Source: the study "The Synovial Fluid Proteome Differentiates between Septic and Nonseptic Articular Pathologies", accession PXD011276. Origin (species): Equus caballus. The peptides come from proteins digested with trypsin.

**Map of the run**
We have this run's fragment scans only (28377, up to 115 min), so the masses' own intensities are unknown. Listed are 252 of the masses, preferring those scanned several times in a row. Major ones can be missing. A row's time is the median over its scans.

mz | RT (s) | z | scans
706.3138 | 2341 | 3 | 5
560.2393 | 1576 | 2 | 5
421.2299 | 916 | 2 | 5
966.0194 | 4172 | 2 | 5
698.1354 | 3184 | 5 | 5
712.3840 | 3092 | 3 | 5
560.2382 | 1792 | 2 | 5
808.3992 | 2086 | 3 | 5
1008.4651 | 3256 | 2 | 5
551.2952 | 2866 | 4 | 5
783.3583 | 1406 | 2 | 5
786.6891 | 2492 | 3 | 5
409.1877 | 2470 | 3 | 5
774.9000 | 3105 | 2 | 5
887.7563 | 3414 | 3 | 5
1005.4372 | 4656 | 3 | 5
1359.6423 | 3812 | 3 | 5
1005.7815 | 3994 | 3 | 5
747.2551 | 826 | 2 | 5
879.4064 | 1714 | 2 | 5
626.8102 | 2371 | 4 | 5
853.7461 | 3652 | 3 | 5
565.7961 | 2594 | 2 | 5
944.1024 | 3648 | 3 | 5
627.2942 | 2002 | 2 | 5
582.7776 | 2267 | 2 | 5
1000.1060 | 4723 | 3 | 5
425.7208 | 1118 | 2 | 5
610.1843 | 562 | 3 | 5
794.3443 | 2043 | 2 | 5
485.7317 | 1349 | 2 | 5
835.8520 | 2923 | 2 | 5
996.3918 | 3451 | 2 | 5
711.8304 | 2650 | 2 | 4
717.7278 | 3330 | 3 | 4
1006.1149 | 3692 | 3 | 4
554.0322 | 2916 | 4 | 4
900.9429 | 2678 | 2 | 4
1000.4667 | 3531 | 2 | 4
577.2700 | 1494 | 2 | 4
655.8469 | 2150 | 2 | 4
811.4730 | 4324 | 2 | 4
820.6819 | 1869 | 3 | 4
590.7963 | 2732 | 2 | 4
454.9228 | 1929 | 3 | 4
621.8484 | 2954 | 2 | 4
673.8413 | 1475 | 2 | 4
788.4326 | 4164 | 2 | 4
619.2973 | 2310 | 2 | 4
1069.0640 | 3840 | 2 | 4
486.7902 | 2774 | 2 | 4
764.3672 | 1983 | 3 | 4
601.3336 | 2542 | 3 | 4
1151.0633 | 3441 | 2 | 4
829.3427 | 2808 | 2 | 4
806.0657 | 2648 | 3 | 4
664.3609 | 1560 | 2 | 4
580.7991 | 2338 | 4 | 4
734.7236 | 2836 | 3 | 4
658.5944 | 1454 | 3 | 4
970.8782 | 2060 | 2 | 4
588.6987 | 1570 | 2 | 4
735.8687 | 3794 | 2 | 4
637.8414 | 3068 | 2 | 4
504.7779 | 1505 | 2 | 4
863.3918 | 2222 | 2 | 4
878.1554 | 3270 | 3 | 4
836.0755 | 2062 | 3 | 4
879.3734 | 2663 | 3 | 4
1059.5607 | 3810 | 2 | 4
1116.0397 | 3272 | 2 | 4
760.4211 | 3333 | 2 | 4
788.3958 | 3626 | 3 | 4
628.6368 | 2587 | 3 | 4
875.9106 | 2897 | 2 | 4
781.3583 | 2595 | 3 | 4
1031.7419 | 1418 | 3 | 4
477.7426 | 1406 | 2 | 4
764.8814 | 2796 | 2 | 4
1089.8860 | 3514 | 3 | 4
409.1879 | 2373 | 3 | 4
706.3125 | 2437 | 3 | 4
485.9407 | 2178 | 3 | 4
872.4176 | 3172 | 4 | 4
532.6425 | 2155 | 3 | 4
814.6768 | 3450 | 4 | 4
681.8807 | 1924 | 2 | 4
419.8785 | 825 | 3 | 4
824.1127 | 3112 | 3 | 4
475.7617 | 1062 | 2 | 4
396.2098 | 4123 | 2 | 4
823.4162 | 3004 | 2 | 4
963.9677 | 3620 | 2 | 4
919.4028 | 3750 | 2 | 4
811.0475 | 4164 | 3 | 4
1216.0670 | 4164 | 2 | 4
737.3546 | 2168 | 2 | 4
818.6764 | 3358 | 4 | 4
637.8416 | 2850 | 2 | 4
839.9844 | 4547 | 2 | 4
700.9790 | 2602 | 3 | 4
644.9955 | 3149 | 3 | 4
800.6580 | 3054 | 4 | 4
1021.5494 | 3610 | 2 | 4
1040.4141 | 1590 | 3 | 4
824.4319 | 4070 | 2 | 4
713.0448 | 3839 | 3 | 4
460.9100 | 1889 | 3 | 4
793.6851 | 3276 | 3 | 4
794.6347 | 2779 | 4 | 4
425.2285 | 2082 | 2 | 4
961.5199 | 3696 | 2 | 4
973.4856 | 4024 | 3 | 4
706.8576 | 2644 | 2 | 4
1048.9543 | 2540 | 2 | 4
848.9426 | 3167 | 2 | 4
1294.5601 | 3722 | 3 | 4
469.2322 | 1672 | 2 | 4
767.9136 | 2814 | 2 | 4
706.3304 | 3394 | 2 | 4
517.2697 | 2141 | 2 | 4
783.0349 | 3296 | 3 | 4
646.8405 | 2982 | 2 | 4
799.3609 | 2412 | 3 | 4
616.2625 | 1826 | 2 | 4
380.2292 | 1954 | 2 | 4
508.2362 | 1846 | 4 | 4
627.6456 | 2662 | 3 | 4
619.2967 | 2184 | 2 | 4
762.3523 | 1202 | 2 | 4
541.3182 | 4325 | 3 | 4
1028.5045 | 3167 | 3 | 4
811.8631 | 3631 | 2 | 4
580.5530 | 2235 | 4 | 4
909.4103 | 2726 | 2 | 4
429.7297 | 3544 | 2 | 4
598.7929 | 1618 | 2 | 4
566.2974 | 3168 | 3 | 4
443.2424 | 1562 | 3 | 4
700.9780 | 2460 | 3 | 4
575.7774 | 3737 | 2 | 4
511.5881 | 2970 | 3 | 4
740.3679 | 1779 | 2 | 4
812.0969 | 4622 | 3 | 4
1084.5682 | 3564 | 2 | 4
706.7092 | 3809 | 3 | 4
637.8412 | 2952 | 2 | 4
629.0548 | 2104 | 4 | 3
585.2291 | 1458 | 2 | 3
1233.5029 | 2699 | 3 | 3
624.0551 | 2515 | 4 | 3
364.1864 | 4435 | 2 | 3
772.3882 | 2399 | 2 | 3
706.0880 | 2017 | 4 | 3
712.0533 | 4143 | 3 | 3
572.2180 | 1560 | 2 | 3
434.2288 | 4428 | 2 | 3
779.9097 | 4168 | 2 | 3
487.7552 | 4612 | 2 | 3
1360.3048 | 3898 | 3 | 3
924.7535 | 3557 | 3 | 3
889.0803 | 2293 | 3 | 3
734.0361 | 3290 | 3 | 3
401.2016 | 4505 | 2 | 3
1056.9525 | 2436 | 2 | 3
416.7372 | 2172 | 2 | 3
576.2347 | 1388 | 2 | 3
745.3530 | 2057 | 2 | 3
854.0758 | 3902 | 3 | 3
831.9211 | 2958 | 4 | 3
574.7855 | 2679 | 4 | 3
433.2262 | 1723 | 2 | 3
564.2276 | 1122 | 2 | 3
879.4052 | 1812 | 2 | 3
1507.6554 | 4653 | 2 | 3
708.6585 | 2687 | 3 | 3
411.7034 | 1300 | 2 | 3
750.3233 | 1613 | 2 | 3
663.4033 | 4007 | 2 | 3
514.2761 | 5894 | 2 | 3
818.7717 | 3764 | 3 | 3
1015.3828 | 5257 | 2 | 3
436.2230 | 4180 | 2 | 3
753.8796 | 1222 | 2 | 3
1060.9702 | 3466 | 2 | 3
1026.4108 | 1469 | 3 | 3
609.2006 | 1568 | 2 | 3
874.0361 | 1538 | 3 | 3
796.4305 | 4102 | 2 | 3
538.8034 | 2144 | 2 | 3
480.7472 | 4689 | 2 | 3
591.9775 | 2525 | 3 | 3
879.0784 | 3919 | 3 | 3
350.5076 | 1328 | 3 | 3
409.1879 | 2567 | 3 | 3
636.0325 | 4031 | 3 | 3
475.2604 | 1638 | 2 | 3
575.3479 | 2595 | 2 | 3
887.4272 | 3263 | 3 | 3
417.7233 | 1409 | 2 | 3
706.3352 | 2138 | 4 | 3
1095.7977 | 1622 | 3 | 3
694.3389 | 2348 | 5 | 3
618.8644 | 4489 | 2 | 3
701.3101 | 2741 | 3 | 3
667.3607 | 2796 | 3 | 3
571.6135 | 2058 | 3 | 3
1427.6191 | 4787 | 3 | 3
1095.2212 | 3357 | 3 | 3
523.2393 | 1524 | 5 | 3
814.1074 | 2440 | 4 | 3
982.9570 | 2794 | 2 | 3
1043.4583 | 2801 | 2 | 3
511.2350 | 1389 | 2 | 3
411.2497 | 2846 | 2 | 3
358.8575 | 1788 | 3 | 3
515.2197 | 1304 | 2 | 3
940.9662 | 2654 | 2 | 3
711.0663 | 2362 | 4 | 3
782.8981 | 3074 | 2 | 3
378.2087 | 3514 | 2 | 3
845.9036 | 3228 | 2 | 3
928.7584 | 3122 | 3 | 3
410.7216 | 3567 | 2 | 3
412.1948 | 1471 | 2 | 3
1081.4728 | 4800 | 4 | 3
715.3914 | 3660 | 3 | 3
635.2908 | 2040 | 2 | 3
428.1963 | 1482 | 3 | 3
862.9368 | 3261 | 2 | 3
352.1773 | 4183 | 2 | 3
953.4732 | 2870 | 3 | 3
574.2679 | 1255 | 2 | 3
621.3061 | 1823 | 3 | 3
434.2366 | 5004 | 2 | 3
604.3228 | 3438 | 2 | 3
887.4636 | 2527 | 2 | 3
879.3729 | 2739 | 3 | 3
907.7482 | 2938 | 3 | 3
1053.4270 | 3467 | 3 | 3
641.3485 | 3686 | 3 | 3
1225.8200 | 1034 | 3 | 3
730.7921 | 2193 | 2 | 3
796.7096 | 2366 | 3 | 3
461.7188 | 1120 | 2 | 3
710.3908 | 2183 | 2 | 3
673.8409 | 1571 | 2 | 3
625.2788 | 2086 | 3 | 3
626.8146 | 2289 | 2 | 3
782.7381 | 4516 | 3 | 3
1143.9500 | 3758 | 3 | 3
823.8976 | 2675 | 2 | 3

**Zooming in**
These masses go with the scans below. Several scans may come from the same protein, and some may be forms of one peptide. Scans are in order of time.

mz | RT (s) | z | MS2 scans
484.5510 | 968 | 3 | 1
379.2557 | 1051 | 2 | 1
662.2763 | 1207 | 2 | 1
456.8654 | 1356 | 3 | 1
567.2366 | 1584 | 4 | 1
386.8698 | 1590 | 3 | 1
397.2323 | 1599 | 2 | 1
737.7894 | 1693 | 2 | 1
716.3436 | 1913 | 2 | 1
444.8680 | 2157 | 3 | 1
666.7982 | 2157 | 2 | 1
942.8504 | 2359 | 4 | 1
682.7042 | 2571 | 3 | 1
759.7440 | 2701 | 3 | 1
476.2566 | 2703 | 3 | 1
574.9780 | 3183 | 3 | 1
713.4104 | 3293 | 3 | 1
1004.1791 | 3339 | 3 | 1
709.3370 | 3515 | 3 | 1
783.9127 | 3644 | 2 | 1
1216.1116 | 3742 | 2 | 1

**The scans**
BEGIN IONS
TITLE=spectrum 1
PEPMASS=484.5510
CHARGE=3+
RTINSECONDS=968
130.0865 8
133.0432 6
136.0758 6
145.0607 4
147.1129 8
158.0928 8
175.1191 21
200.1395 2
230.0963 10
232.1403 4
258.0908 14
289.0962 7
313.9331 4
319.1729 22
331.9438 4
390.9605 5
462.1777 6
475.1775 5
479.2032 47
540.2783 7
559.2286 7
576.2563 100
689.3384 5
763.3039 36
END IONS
Putative peptide: KC[+57.0215]QGSSDLPC[+57.0215]SGR (0.99)
From: Integrin beta-like protein 1 (ITGBL1, A0A9L0SZM1)
Peaks accounted for:
133.04	imm C(cam)
145.06	int(GS)
158.09	y1-NH3
175.12	y1
230.10	int(PC[+57.0215]-CO)
232.14	y2
258.09	int(PC[+57.0215])
289.10	int(C[+57.0215]Q)
319.17	y3
462.18	y4-NH3
479.20	y4
559.23	y5-NH3
576.26	y5
689.34	y6
763.30	b7

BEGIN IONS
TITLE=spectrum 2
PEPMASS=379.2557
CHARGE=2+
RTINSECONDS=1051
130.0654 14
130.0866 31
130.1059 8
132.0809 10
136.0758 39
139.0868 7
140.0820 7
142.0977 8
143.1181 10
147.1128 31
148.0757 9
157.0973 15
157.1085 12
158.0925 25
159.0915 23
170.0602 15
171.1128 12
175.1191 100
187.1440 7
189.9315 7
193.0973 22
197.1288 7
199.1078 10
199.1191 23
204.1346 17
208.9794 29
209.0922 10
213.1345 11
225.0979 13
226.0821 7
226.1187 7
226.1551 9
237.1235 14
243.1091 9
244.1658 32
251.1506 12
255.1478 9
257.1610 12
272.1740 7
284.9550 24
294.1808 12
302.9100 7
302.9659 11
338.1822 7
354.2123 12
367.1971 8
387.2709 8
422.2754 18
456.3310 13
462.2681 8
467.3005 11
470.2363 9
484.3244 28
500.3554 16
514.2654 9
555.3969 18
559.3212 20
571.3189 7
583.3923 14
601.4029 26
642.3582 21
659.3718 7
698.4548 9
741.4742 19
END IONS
Putative peptide: no reliable match

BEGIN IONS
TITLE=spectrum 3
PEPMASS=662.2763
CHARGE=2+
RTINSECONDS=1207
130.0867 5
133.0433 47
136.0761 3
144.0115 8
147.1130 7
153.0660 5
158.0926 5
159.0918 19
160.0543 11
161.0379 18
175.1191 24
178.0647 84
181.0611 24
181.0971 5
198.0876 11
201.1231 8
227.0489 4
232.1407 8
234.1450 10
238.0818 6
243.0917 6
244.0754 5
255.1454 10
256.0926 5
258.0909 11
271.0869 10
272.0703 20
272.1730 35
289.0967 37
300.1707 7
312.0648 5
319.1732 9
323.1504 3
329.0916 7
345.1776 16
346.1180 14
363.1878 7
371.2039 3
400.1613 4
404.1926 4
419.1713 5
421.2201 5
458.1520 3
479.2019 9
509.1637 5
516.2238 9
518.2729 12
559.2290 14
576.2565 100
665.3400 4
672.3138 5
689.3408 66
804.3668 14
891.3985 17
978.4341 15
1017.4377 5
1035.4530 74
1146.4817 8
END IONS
Compared with scan 1, this peptide measures about 128.09 Da lighter. The peaks in common include scan 1's y1, y2, y3, y4, y5 and y6.
Putative peptide: C[+57.0215]QGSSDLPC[+57.0215]SGR (0.99)
From: Integrin beta-like protein 1 (ITGBL1, A0A9L0SZM1)
Peaks accounted for:
133.04	a1
158.09	y1-NH3
175.12	y1
232.14	y2
258.09	int(PC[+57.0215])
271.09	b2-H2O
272.07	b2-NH3
289.10	b2
319.17	y3
329.09	b3-NH3
345.18	y6^2
346.12	b3
479.20	y4
559.23	y5-NH3
576.26	y5
672.31	y6-NH3
689.34	y6
804.37	y7
891.40	y8
978.43	y9
1017.44	y10-H2O
1035.45	y10
1146.48	y11-NH3

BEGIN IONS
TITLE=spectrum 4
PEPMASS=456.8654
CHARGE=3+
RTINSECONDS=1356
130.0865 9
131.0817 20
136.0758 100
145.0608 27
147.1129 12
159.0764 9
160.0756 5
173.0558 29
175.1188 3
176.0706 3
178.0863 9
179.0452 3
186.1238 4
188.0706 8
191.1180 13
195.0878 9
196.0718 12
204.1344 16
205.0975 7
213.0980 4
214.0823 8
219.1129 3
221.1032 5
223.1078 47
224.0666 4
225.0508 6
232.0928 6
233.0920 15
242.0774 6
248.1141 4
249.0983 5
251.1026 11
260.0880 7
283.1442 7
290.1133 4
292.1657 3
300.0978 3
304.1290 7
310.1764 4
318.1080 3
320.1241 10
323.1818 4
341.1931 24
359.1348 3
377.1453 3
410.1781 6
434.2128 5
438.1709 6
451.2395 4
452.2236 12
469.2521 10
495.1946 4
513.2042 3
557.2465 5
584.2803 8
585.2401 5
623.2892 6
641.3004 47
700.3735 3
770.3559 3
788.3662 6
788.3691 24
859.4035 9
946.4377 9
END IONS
Putative peptide: DGSYSAFGDQHGK (0.99)
From: Alpha-2-macroglobulin (A2M, F6QAD8)
Peaks accounted for:
130.09	y1-NH3
131.08	int(SA-CO)
136.08	imm Y
145.06	a2
147.11	y1
159.08	int(SA)
173.06	b2
186.12	y2-H2O
191.12	int(AF-CO)
195.09	int(HG)
204.13	y2
205.10	int(FG)
219.11	int(AF)
223.11	int(SY-CO)
232.09	a3
233.09	int(SY-H2O)
242.08	b3-H2O
251.10	int(SY)
260.09	b3
320.12	int(FGD)
323.18	y3-H2O
341.19	y3
438.17	int(GDQH)
451.24	y4-H2O
452.22	y4-NH3
469.25	y4
584.28	y5
623.29	y6-H2O
641.30	y6
770.36	y7-H2O
788.37	y7
859.40	y8
946.44	y9

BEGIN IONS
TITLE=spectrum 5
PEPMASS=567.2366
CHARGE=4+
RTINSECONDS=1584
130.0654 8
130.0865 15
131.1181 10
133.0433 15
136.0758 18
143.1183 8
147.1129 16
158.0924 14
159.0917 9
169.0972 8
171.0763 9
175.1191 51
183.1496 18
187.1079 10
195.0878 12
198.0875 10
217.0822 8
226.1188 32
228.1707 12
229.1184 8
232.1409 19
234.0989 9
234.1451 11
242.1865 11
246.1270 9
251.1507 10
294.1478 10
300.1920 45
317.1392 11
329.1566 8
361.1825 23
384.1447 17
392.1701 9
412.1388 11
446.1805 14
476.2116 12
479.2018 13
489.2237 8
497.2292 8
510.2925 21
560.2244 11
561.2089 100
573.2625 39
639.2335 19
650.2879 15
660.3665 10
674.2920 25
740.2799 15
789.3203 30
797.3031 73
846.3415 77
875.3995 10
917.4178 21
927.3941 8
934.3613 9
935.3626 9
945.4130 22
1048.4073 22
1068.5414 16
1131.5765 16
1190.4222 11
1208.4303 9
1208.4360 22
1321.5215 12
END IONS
Putative peptide: RC[+57.0215]EDLDGVIC[+57.0215]GGHGTC[+57.0215]SC[+57.0215]GR (0.99)
From: Integrin beta-like protein 1 (ITGBL1, A0A9L0SZM1)
Peaks accounted for:
133.04	imm C(cam)
158.09	y1-NH3
175.12	y1
195.09	int(GH)
229.12	int(DL)
232.14	y2
317.14	b2
392.17	y3
412.14	int(C[+57.0215]GGH)
446.18	b3
479.20	y4
561.21	b4
639.23	y5
674.29	b5
740.28	y6
789.32	b6
797.30	y7
846.34	b7
917.42	a8
927.39	b8-H2O
934.36	y8
935.36	y8 13C
945.41	b8
1048.41	y10
1190.42	y11-H2O
1208.44	y11
1321.52	y12

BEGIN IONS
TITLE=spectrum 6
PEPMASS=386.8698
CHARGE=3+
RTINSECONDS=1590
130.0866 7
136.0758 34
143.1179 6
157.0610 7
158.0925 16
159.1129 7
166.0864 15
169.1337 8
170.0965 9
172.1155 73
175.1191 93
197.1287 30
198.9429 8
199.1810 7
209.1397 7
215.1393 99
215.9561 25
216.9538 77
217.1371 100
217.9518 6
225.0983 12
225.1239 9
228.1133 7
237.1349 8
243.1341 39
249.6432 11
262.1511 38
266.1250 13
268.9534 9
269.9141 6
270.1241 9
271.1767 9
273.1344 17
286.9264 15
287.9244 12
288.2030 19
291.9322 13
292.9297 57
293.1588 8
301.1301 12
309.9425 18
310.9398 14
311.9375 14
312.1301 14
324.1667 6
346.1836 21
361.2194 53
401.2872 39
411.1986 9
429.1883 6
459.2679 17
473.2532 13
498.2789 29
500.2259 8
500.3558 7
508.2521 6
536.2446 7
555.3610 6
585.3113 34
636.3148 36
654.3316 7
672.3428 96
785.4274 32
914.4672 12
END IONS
Putative peptide: MLELSSHVSR (0.99)
From: Alpha-2-macroglobulin (A2M, F6QAD8)
Peaks accounted for:
158.09	y1-NH3
175.12	y1
217.14	a2
249.64	y4^2
262.15	y2
293.16	y5^2
312.13	int(SSH)
324.17	int(SHV)
346.18	a3
361.22	y3
411.20	int(SSHV)
498.28	y4
585.31	y5
654.33	y6-H2O
672.34	y6
785.43	y7
914.47	y8
Likely interfering peptide: AGHYAASVIIR (3+), giving b3 266.13, y2 288.20, y3 401.29, b4 429.19, b5 500.23, y4 500.36

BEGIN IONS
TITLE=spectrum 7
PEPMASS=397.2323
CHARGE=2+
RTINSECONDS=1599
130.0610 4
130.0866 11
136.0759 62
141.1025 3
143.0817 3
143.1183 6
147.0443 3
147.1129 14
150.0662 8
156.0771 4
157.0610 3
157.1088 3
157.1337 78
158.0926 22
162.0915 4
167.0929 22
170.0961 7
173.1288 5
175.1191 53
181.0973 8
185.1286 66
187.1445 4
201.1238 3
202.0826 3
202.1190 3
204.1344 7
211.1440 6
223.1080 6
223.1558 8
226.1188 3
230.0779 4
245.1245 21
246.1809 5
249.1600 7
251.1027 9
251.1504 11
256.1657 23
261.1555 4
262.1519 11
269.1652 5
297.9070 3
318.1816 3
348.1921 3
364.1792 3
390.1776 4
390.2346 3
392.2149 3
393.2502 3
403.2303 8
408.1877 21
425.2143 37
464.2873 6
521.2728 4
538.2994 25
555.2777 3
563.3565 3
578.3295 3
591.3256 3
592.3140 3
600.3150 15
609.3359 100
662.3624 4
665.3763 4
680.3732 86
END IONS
Putative peptide: IAALYSR (0.99)
From: Coagulation factor XII (F12, F7DGR1)
Peaks accounted for:
136.08	imm Y
143.08	int(AA)
157.11	y1-H2O
157.13	a2
158.09	y1-NH3
175.12	y1
185.13	b2
223.11	int(YS-CO)
245.12	y2-NH3
251.10	int(YS)
256.17	b3
262.15	y2
348.19	int(ALY)
408.19	y3-NH3
425.21	y3
521.27	y4-NH3
538.30	y4
591.33	y5-H2O
592.31	y5-NH3
609.34	y5
662.36	y6-H2O
680.37	y6

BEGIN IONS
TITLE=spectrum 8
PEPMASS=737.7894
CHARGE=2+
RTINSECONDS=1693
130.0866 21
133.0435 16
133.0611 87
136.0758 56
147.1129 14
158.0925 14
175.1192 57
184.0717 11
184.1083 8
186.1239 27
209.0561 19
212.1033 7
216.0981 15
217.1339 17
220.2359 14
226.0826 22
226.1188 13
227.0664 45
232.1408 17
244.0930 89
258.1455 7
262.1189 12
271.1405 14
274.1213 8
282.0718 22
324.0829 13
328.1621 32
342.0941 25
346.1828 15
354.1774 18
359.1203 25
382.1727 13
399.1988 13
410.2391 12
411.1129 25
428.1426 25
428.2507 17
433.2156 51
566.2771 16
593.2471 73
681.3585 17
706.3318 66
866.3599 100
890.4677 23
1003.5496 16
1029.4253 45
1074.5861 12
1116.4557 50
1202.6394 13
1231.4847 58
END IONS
Putative peptide: DQDSYC[+57.0215]LC[+57.0215]SNGR (0.99)
From: Alpha-2-macroglobulin (A2M, F6QAD8)
Peaks accounted for:
133.04	imm C(cam)
136.08	imm Y
158.09	y1-NH3
175.12	y1
216.10	a2
226.08	b2-H2O
227.07	b2-NH3
232.14	y2
244.09	b2
274.12	int(C[+57.0215]L)
342.09	b3-NH3
346.18	y3
359.12	b3
428.14	b4-H2O
433.22	y4
593.25	y5
706.33	y6
866.36	y7
1029.43	y8
1116.46	y9
1231.48	y10

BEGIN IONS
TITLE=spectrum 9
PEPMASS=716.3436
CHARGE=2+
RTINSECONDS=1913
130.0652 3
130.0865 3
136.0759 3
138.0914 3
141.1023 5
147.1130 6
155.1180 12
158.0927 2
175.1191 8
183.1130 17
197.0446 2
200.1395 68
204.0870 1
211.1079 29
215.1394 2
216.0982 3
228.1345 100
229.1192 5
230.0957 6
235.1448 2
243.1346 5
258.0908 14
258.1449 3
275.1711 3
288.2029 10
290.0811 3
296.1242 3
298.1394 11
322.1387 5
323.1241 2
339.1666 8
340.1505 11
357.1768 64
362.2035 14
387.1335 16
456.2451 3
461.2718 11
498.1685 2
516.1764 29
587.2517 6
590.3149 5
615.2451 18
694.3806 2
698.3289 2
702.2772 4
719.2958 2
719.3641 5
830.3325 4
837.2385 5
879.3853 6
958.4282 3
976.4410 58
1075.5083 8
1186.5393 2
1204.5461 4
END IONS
Putative peptide: NLEVPC[+57.0215]EEVSQK (0.99)
From: Alpha-2-macroglobulin (A2M, F6QAD8)
Peaks accounted for:
130.09	y1-NH3
147.11	y1
200.14	a2
211.11	b2-NH3
215.14	int(LE-CO)
216.10	int(SQ)
228.13	b2
229.12	int(EV)
230.10	int(PC[+57.0215]-CO)
243.13	int(LE)
258.09	int(PC[+57.0215])
258.14	y2-NH3
275.17	y2
290.08	int(C[+57.0215]E)
339.17	b3-H2O
340.15	b3-NH3
357.18	b3
362.20	y3
387.13	int(PC[+57.0215]E)
456.25	b4
461.27	y4
516.18	int(PC[+57.0215]EE)
590.31	y5
615.25	int(PC[+57.0215]EEV)
702.28	int(PC[+57.0215]EEVS)
719.36	y6
879.39	y7
958.43	y8-H2O
976.44	y8
1075.51	y9
1186.54	y10-H2O
1204.55	y10

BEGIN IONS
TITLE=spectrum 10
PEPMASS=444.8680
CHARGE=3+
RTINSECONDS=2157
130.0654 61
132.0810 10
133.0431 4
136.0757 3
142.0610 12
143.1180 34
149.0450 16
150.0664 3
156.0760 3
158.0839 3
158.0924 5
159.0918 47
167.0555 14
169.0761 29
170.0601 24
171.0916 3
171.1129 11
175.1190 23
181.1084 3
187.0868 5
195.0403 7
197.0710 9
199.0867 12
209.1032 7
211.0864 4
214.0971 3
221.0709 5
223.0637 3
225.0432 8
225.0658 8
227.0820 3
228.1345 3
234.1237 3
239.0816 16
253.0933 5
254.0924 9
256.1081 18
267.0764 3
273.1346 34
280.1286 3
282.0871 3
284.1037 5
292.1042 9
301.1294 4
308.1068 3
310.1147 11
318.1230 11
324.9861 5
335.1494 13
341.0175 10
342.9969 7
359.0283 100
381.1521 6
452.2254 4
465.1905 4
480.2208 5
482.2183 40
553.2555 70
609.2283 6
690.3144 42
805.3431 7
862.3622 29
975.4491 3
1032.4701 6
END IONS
Putative peptide: NWGLGDHAFC[+57.0215]R (0.99)
From: Coagulation factor XII (F12, F7DGR1)
Peaks accounted for:
133.04	imm C(cam)
158.09	y1-NH3
159.09	imm W
175.12	y1
228.13	int(GLG)
273.13	a2
284.10	b2-NH3
301.13	b2
310.11	int(GDH)
318.12	y2-NH3
335.15	y2
381.15	int(GDHA)
465.19	y3-NH3
482.22	y3
553.26	y4
690.31	y5
805.34	y6
862.36	y7
975.45	y8
1032.47	y9

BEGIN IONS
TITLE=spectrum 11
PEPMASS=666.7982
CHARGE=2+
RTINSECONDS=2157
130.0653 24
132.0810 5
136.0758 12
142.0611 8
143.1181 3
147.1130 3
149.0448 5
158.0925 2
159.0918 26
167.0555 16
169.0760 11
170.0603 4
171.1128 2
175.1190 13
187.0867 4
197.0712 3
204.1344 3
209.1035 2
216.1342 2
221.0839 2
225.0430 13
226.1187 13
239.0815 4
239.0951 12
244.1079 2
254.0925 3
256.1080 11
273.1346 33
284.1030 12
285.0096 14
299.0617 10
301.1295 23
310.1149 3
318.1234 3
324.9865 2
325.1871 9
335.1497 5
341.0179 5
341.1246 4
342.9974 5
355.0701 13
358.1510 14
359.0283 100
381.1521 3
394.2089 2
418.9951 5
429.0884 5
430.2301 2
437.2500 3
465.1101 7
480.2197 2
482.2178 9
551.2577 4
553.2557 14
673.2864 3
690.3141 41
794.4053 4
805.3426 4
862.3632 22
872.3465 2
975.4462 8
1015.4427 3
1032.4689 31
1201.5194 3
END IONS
The same neutral mass as scan 10, at another charge and at about the same time. Shared peaks include that scan's y2, y3, y4, y5, y6, y7, y8 and y9.
Putative peptide: NWGLGDHAFC[+57.0215]R (0.99)
From: Coagulation factor XII (F12, F7DGR1)
Peaks accounted for:
143.12	int(GL-CO)
158.09	y1-NH3
159.09	imm W
171.11	int(GL)
175.12	y1
209.10	int(HA)
244.11	int(WG)
273.13	a2
284.10	b2-NH3
301.13	b2
310.11	int(GDH)
318.12	y2-NH3
335.15	y2
341.12	b3-NH3
358.15	b3
381.15	int(GDHA)
482.22	y3
553.26	y4
673.29	y5-NH3
690.31	y5
805.34	y6
862.36	y7
975.45	y8
1015.44	y9-NH3
1032.47	y9
1201.52	y10-NH3

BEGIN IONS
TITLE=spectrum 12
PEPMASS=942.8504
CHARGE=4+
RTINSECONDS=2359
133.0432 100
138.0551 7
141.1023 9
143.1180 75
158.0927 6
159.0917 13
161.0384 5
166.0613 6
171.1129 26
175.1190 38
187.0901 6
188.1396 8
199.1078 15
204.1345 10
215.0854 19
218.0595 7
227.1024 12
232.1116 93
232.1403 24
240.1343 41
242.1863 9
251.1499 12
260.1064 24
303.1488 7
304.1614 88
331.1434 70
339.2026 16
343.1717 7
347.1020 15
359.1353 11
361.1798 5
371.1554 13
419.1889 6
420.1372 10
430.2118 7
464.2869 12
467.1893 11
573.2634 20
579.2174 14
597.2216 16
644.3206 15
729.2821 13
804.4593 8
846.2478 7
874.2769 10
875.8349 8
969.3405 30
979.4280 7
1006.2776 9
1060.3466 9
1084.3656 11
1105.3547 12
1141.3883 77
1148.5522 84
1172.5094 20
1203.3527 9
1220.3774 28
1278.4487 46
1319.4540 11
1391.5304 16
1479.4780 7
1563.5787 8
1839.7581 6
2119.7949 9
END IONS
Putative peptide: GIC[+57.0215]VC[+57.0215]GEC[+57.0215]SC[+57.0215]HDVDPTGDWGDIHGDTC[+57.0215]EC[+57.0215]DER (0.90)
From: Integrin beta-like protein 1 (ITGBL1, A0A9L0SZM1)
Peaks accounted for:
133.04	imm C(cam)
143.12	a2
158.09	y1-NH3
159.09	imm W
171.11	b2
175.12	y1
199.11	int(PT)
218.06	int(C[+57.0215]G)
232.11	int(C[+57.0215]V-CO)
251.15	int(IH)
260.11	int(C[+57.0215]V)
303.15	a3
304.16	y2
331.14	b3
347.10	int(C[+57.0215]GE)
359.14	int(GDW)
371.16	int(DPTG)
419.19	y3
420.14	int(C[+57.0215]VC[+57.0215])
430.21	b4
467.19	int(HDVD)
579.22	y4
969.34	y7
1084.37	y8
1141.39	y9
1278.45	y10
1391.53	y11
1563.58	y13
2119.79	y18

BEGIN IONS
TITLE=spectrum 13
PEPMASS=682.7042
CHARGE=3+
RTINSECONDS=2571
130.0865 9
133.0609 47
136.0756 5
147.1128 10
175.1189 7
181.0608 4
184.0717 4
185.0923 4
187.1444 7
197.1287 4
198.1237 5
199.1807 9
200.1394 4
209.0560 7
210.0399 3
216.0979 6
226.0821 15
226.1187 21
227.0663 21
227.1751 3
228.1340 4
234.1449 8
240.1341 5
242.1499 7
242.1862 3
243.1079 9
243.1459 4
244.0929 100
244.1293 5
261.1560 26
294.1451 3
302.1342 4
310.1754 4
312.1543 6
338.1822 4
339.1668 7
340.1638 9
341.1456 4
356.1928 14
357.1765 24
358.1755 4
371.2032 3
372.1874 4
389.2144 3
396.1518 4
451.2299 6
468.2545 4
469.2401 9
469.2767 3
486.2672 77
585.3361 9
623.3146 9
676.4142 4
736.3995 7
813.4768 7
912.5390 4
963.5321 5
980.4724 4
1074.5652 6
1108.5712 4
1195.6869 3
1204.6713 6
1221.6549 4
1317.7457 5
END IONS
Putative peptide: DQLIQNLLKEEHVPQNK (0.99)
From: L-lactate dehydrogenase (LDHA, A0A9L0S7B8)
Peaks accounted for:
130.09	y1-NH3
147.11	y1
197.13	int(VP)
198.12	int(PQ-CO)
199.18	int(LI-CO)
200.14	int(NL-CO)
216.10	a2
226.08	b2-H2O
226.12	int(PQ)
227.07	b2-NH3
227.18	int(LI)
228.13	int(NL)
242.15	int(QL)
242.19	int(LK)
243.11	int(QN)
243.15	y2-H2O
244.09	b2
244.13	y2-NH3
261.16	y2
339.17	b3-H2O
340.16	int(PQN)
356.19	int(IQN)
357.18	b3
371.20	y3-H2O
372.19	y3-NH3
389.21	y3
396.15	int(EEH)
468.25	y4-H2O
469.24	y4-NH3
469.28	int(LIQN)
486.27	y4
585.34	y5
980.47	y8
1108.57	y9
1221.65	y10

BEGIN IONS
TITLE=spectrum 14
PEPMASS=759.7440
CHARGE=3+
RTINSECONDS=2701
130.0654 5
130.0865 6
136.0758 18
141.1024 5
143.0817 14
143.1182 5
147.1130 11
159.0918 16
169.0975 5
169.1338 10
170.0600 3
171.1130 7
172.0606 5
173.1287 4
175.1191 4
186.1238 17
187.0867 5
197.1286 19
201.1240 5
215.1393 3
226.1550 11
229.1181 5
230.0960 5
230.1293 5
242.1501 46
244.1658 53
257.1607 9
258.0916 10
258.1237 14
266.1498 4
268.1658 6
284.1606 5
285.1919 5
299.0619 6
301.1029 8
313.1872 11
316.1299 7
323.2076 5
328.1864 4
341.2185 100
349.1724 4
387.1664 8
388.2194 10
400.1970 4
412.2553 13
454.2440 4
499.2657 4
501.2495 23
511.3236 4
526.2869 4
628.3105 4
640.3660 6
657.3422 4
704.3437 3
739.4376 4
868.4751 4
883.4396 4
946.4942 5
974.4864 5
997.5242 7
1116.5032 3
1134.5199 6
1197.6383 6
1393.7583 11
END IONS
Putative peptide: AAVAWEAGKPVSIEEVEVAPPK (0.99)
From: Alcohol dehydrogenase class-3 (ADH5, P19854)
Peaks accounted for:
130.09	y1-NH3
141.10	int(AP-CO)
143.08	b2
147.11	y1
159.09	imm W
169.10	int(AP)
169.13	int(PV-CO)
171.11	y3^2
173.13	int(SI-CO)
186.12	int(GK)
197.13	int(PV)
201.12	int(SI)
226.16	y2-H2O
229.12	int(EV)
230.13	int(AW-CO)
242.15	b3
244.17	y2
257.16	int(AGK)
258.12	int(AW)
266.15	int(APP)
268.17	int(VAP)
284.16	int(PVS)
285.19	a4
313.19	b4
316.13	int(WE)
323.21	y3-H2O
328.19	int(VEV)
341.22	y3
387.17	int(AWE)
412.26	y4
499.27	b5
511.32	y5
526.29	int(PVSIE)
628.31	b6
640.37	y6
739.44	y7
868.48	y8
997.52	y9
1197.64	y11
1393.76	y13

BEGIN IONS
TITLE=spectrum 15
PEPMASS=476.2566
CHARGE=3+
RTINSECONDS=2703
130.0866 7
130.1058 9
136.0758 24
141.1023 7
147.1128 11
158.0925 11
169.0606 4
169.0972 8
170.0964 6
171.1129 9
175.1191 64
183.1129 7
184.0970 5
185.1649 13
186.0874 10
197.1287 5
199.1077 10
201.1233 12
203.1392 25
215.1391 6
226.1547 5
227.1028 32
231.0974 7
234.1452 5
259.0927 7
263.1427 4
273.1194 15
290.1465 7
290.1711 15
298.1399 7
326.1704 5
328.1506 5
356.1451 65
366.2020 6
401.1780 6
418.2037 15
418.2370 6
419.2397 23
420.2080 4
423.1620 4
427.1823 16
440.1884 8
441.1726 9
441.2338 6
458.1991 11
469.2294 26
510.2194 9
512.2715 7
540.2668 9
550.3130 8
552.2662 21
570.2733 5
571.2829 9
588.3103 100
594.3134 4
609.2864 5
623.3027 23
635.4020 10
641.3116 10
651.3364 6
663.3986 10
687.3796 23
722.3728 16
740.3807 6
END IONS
Putative peptide: APEELTVVLGQDR (0.99)
From: Coagulation factor XII (F12, F7DGR1)
Peaks accounted for:
141.10	a2
158.09	y1-NH3
169.10	b2
171.11	int(LG)
175.12	y1
183.11	int(TV-H2O)
186.09	int(GQ)
197.13	int(LT-H2O)
199.11	int(PE-CO)
201.12	int(TV)
215.14	int(LT)
227.10	int(PE)
231.10	int(EE-CO)
259.09	int(EE)
273.12	y2-NH3
290.15	y2
298.14	b3
356.15	int(PEE)
401.18	y3-NH3
418.20	y3
427.18	b4
458.20	y4-NH3
469.23	int(PEEL)
512.27	a5
540.27	b5
570.27	int(PEELT)
571.28	y5-NH3
588.31	y5
623.30	b6-H2O
641.31	b6
687.38	y6
722.37	b7-H2O
740.38	b7

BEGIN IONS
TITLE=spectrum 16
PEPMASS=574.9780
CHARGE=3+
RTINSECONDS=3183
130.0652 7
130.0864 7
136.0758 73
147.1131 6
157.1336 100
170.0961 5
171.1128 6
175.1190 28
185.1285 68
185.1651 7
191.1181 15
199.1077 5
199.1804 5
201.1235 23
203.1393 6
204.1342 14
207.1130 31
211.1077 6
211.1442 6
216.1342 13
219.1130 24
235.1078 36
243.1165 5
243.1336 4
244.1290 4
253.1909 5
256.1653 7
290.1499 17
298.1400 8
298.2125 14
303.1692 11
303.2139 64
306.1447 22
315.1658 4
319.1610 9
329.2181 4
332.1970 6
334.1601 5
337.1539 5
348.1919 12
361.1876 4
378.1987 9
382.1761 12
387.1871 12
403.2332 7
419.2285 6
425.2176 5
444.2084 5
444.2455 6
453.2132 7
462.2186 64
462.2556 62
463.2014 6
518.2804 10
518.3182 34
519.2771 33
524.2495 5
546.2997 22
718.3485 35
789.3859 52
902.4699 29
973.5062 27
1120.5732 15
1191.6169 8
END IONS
Putative peptide: ALLAYAFALAGDQDKR (0.99)
From: Alpha-2-macroglobulin (A2M, F6QAD8)
Peaks accounted for:
136.08	imm Y
157.13	a2
175.12	y1
185.13	b2
191.12	int(AF-CO)
207.11	int(AY-CO)
216.13	int(DK-CO)
219.11	int(AF)
235.11	int(AY)
244.13	int(DK)
256.17	int(ALA)
290.15	int(AFA)
298.21	b3
303.21	y2
306.14	int(AYA)
332.20	int(FAL)
348.19	int(LAY)
382.18	int(YAF)
403.23	int(AFAL)
419.23	int(LAYA)
453.21	int(AYAF)
546.30	y4
718.35	y6
789.39	y7
902.47	y8
973.51	y9
1120.57	y10
1191.62	y11

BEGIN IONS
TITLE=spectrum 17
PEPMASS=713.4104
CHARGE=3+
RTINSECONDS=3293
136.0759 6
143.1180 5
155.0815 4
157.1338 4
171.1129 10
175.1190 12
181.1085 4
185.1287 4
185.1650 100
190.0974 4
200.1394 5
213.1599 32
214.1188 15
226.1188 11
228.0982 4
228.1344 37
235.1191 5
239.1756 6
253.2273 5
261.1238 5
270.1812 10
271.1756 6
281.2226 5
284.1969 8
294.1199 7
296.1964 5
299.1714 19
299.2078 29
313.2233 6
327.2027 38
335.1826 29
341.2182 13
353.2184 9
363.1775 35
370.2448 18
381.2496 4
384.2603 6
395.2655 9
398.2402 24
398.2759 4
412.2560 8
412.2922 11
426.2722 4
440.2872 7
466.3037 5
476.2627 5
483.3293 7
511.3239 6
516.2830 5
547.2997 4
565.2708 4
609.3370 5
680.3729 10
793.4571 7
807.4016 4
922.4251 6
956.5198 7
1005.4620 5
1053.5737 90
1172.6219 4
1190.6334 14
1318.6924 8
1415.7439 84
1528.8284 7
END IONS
Compared with scan 7, this peptide measures about 1344.76 Da heavier. Shared peaks include scan 7's y1, y5 and y6.
Putative peptide: IVGGLVALPGAHPYIAALYSR (0.99)
From: Coagulation factor XII (F12, F7DGR1)
Peaks accounted for:
136.08	imm Y
143.12	int(GL-CO)
155.08	int(PG)
157.13	int(AL-CO)
171.11	int(GL)
175.12	y1
185.13	int(AL)
185.17	a2
213.16	b2
214.12	int(VGG)
226.12	int(PGA)
228.13	int(GGL)
235.12	int(HP)
261.12	int(PY)
270.18	b3
284.20	int(LVA)
299.21	a4
327.20	b4
341.22	int(GLVA)
363.18	int(PGAH)
381.25	int(VALP)
412.29	a5
440.29	b5
516.28	int(PYIAA)
609.34	y5
680.37	y6
793.46	y7
956.52	y8
1053.57	y9
1172.62	y10-H2O
1190.63	y10
1318.69	y12
1415.74	y13
1528.83	y14

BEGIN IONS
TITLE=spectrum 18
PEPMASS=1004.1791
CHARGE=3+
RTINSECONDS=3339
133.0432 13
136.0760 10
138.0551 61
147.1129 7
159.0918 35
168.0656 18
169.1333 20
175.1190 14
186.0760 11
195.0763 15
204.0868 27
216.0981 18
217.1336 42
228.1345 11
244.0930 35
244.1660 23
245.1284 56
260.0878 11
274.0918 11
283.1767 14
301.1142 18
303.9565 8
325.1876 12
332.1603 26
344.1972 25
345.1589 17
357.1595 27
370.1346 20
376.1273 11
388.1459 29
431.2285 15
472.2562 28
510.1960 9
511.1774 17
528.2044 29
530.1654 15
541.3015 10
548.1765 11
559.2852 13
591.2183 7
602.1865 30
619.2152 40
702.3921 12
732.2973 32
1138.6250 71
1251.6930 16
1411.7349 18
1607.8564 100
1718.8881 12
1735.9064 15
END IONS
Putative peptide: [+57.0215]-ADGSC[+57.0215]ALLSPFVQPVC[+57.0215]LPSSAVRPAEPK (0.75)
From: Coagulation factor XII (F12, F7DGR1), if the peptide is right
Peaks accounted for:
133.04	imm C(cam)
147.11	y1
216.10	a2
217.13	int(PF-CO)
228.13	int(VQ)
244.09	b2
244.17	y2
245.13	int(PF)
260.09	int(DGS)
301.11	b3
325.19	int(VQP)
332.16	int(SPF)
344.20	int(PFV)
345.16	int(C[+57.0215]AL)
357.16	int(PVC[+57.0215])
370.13	b4-H2O
376.13	int(GSC[+57.0215]A)
388.15	b4
431.23	int(SPFV)
472.26	int(PFVQ)
530.17	b5-H2O
541.30	y5
548.18	b5
591.22	a6
619.22	b6
732.30	b7
1138.63	y11
1411.73	y13
1607.86	y15
1718.89	y16-NH3
1735.91	y16

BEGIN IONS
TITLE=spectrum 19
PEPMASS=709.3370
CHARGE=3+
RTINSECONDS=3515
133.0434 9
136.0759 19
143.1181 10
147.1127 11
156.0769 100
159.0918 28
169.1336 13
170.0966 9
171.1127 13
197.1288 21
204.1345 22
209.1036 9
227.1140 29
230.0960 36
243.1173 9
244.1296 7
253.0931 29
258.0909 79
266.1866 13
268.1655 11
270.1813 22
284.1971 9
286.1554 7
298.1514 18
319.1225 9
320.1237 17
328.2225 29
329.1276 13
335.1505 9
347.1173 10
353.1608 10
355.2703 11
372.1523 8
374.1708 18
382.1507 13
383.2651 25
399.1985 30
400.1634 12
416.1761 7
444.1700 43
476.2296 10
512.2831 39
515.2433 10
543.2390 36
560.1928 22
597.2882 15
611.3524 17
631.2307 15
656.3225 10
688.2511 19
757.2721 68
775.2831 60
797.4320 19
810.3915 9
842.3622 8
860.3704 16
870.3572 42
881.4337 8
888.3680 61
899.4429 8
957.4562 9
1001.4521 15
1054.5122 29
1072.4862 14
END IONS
Putative peptide: HDFC[+57.0215]AGSLIAPC[+57.0215]WVLTAAH (0.99)
From: Coagulation factor XII (F12, F7DGR1)
Peaks accounted for:
133.04	imm C(cam)
156.08	y1
159.09	imm W
209.10	y2-H2O
227.11	y2
230.10	int(PC[+57.0215]-CO)
244.13	int(TAA)
253.09	b2
258.09	int(PC[+57.0215])
286.16	int(WV)
298.15	y3
319.12	int(C[+57.0215]W-CO)
329.13	int(APC[+57.0215])
347.12	int(C[+57.0215]W)
382.15	b3-H2O
399.20	y4
400.16	b3
444.17	int(PC[+57.0215]W)
512.28	y5
543.24	int(PC[+57.0215]WV)
560.19	b4
611.35	y6
631.23	b5
656.32	int(PC[+57.0215]WVL)
688.25	b6
757.27	b7-H2O
775.28	b7
797.43	y7
860.37	a8
870.36	b8-H2O
888.37	b8
957.46	y8
1001.45	b9
1054.51	y9
1072.49	b10

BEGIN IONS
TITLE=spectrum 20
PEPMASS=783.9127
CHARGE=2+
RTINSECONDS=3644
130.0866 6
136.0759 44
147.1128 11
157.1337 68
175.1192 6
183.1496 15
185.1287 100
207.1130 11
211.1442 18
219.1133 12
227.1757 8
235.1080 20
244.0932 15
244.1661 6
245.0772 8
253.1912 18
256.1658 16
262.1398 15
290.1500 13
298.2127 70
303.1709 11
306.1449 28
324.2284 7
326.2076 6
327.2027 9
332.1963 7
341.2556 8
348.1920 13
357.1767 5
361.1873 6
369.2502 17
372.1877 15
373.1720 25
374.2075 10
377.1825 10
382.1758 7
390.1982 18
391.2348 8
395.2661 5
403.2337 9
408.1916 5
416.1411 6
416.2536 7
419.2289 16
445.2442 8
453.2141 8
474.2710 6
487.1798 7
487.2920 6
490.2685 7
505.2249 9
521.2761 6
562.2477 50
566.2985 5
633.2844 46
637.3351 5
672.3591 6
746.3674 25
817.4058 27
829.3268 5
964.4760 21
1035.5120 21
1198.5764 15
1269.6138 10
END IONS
Compared with scan 16, the neutral mass is about 156.10 Da lighter. Shared peaks include scan 16's b2 and b3. Moved by the same mass: that scan's y2 to 147.11 (y1 here), y4 to 390.20 (y3 here), y6 to 562.25 (y5 here), y7 to 633.28 (y6 here), y8 to 746.37 (y7 here).
Putative peptide: ALLAYAFALAGDQDK (0.99)
From: Alpha-2-macroglobulin (A2M, F6QAD8)
Peaks accounted for:
130.09	y1-NH3
136.08	imm Y
147.11	y1
157.13	a2
185.13	b2
207.11	int(AY-CO)
219.11	int(AF)
227.18	int(LL)
235.11	int(AY)
244.09	int(DQ)
256.17	int(ALA)
262.14	y2
290.15	int(AFA)
298.21	b3
306.14	int(AYA)
332.20	int(FAL)
341.26	a4
348.19	int(LAY)
357.18	int(LAGD)
369.25	b4
372.19	y3-H2O
373.17	y3-NH3
382.18	int(YAF)
390.20	y3
403.23	int(AFAL)
416.14	int(GDQD)
419.23	int(LAYA)
453.21	int(AYAF)
505.22	y4
562.25	y5
633.28	y6
746.37	y7
817.41	y8
964.48	y9
1035.51	y10
1198.58	y11
1269.61	y12

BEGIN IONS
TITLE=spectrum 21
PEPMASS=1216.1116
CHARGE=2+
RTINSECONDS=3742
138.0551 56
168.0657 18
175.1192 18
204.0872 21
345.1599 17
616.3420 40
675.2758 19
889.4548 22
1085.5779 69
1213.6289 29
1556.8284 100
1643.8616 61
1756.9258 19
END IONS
Putative peptide: ADGSC[+57.0215]ALLSPFVQPVC[+57.0215]LPSSAVR (0.90)
From: Coagulation factor XII (F12, F7DGR1)
Peaks accounted for:
175.12	y1
345.16	int(C[+57.0215]AL)
616.34	y6
675.28	b7
889.45	y8
1085.58	y10
1213.63	y11
1556.83	y14
1643.86	y15
1756.93	y16

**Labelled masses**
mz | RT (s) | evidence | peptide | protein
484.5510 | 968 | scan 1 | KC[+57.0215]QGSSDLPC[+57.0215]SGR | ITGBL1
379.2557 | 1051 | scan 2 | unlabelled | -
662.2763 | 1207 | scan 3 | C[+57.0215]QGSSDLPC[+57.0215]SGR | ITGBL1
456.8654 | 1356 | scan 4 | DGSYSAFGDQHGK | A2M
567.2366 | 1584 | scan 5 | RC[+57.0215]EDLDGVIC[+57.0215]GGHGTC[+57.0215]SC[+57.0215]GR | ITGBL1
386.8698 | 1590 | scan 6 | MLELSSHVSR | A2M
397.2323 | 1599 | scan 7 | IAALYSR | F12
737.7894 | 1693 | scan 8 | DQDSYC[+57.0215]LC[+57.0215]SNGR | A2M
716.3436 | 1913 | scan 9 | NLEVPC[+57.0215]EEVSQK | A2M
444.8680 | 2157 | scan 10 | NWGLGDHAFC[+57.0215]R | F12
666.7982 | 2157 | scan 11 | NWGLGDHAFC[+57.0215]R | F12
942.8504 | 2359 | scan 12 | GIC[+57.0215]VC[+57.0215]GEC[+57.0215]SC[+57.0215]HDVDPTGDWGDIHGDTC[+57.0215]EC[+57.0215]DER | ITGBL1
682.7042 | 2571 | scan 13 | DQLIQNLLKEEHVPQNK | LDHA
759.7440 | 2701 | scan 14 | AAVAWEAGKPVSIEEVEVAPPK | ADH5
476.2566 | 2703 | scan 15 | APEELTVVLGQDR | F12
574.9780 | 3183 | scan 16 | ALLAYAFALAGDQDKR | A2M
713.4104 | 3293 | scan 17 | IVGGLVALPGAHPYIAALYSR | F12
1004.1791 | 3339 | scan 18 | [+57.0215]-ADGSC[+57.0215]ALLSPFVQPVC[+57.0215]LPSSAVRPAEPK (uncertain) | F12, if the peptide is right
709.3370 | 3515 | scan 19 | HDFC[+57.0215]AGSLIAPC[+57.0215]WVLTAAH | F12
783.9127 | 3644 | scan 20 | ALLAYAFALAGDQDK | A2M
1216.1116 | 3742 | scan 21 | ADGSC[+57.0215]ALLSPFVQPVC[+57.0215]LPSSAVR | F12

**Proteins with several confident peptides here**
- Scans 1, 3, 5 and 12: 4 peptides of Integrin beta-like protein 1 (ITGBL1, A0A9L0SZM1). These scans cover residues 243-274, 326-338 and 367-386 of its 494 residues.
- Scans 4, 6, 8, 9, 16 and 20: 6 peptides of Alpha-2-macroglobulin (A2M, F6QAD8). These scans cover residues 282-293, 837-848, 1017-1029, 1143-1158 and 1393-1402 of its 1467 residues.
- Scans 7, 10, 11, 15, 17, 19 and 21: 6 peptides of Coagulation factor XII (F12, F7DGR1). These scans cover residues 257-267, 371-410, 417-429 and 469-491 of its 615 residues. Scan 18 may belong here too.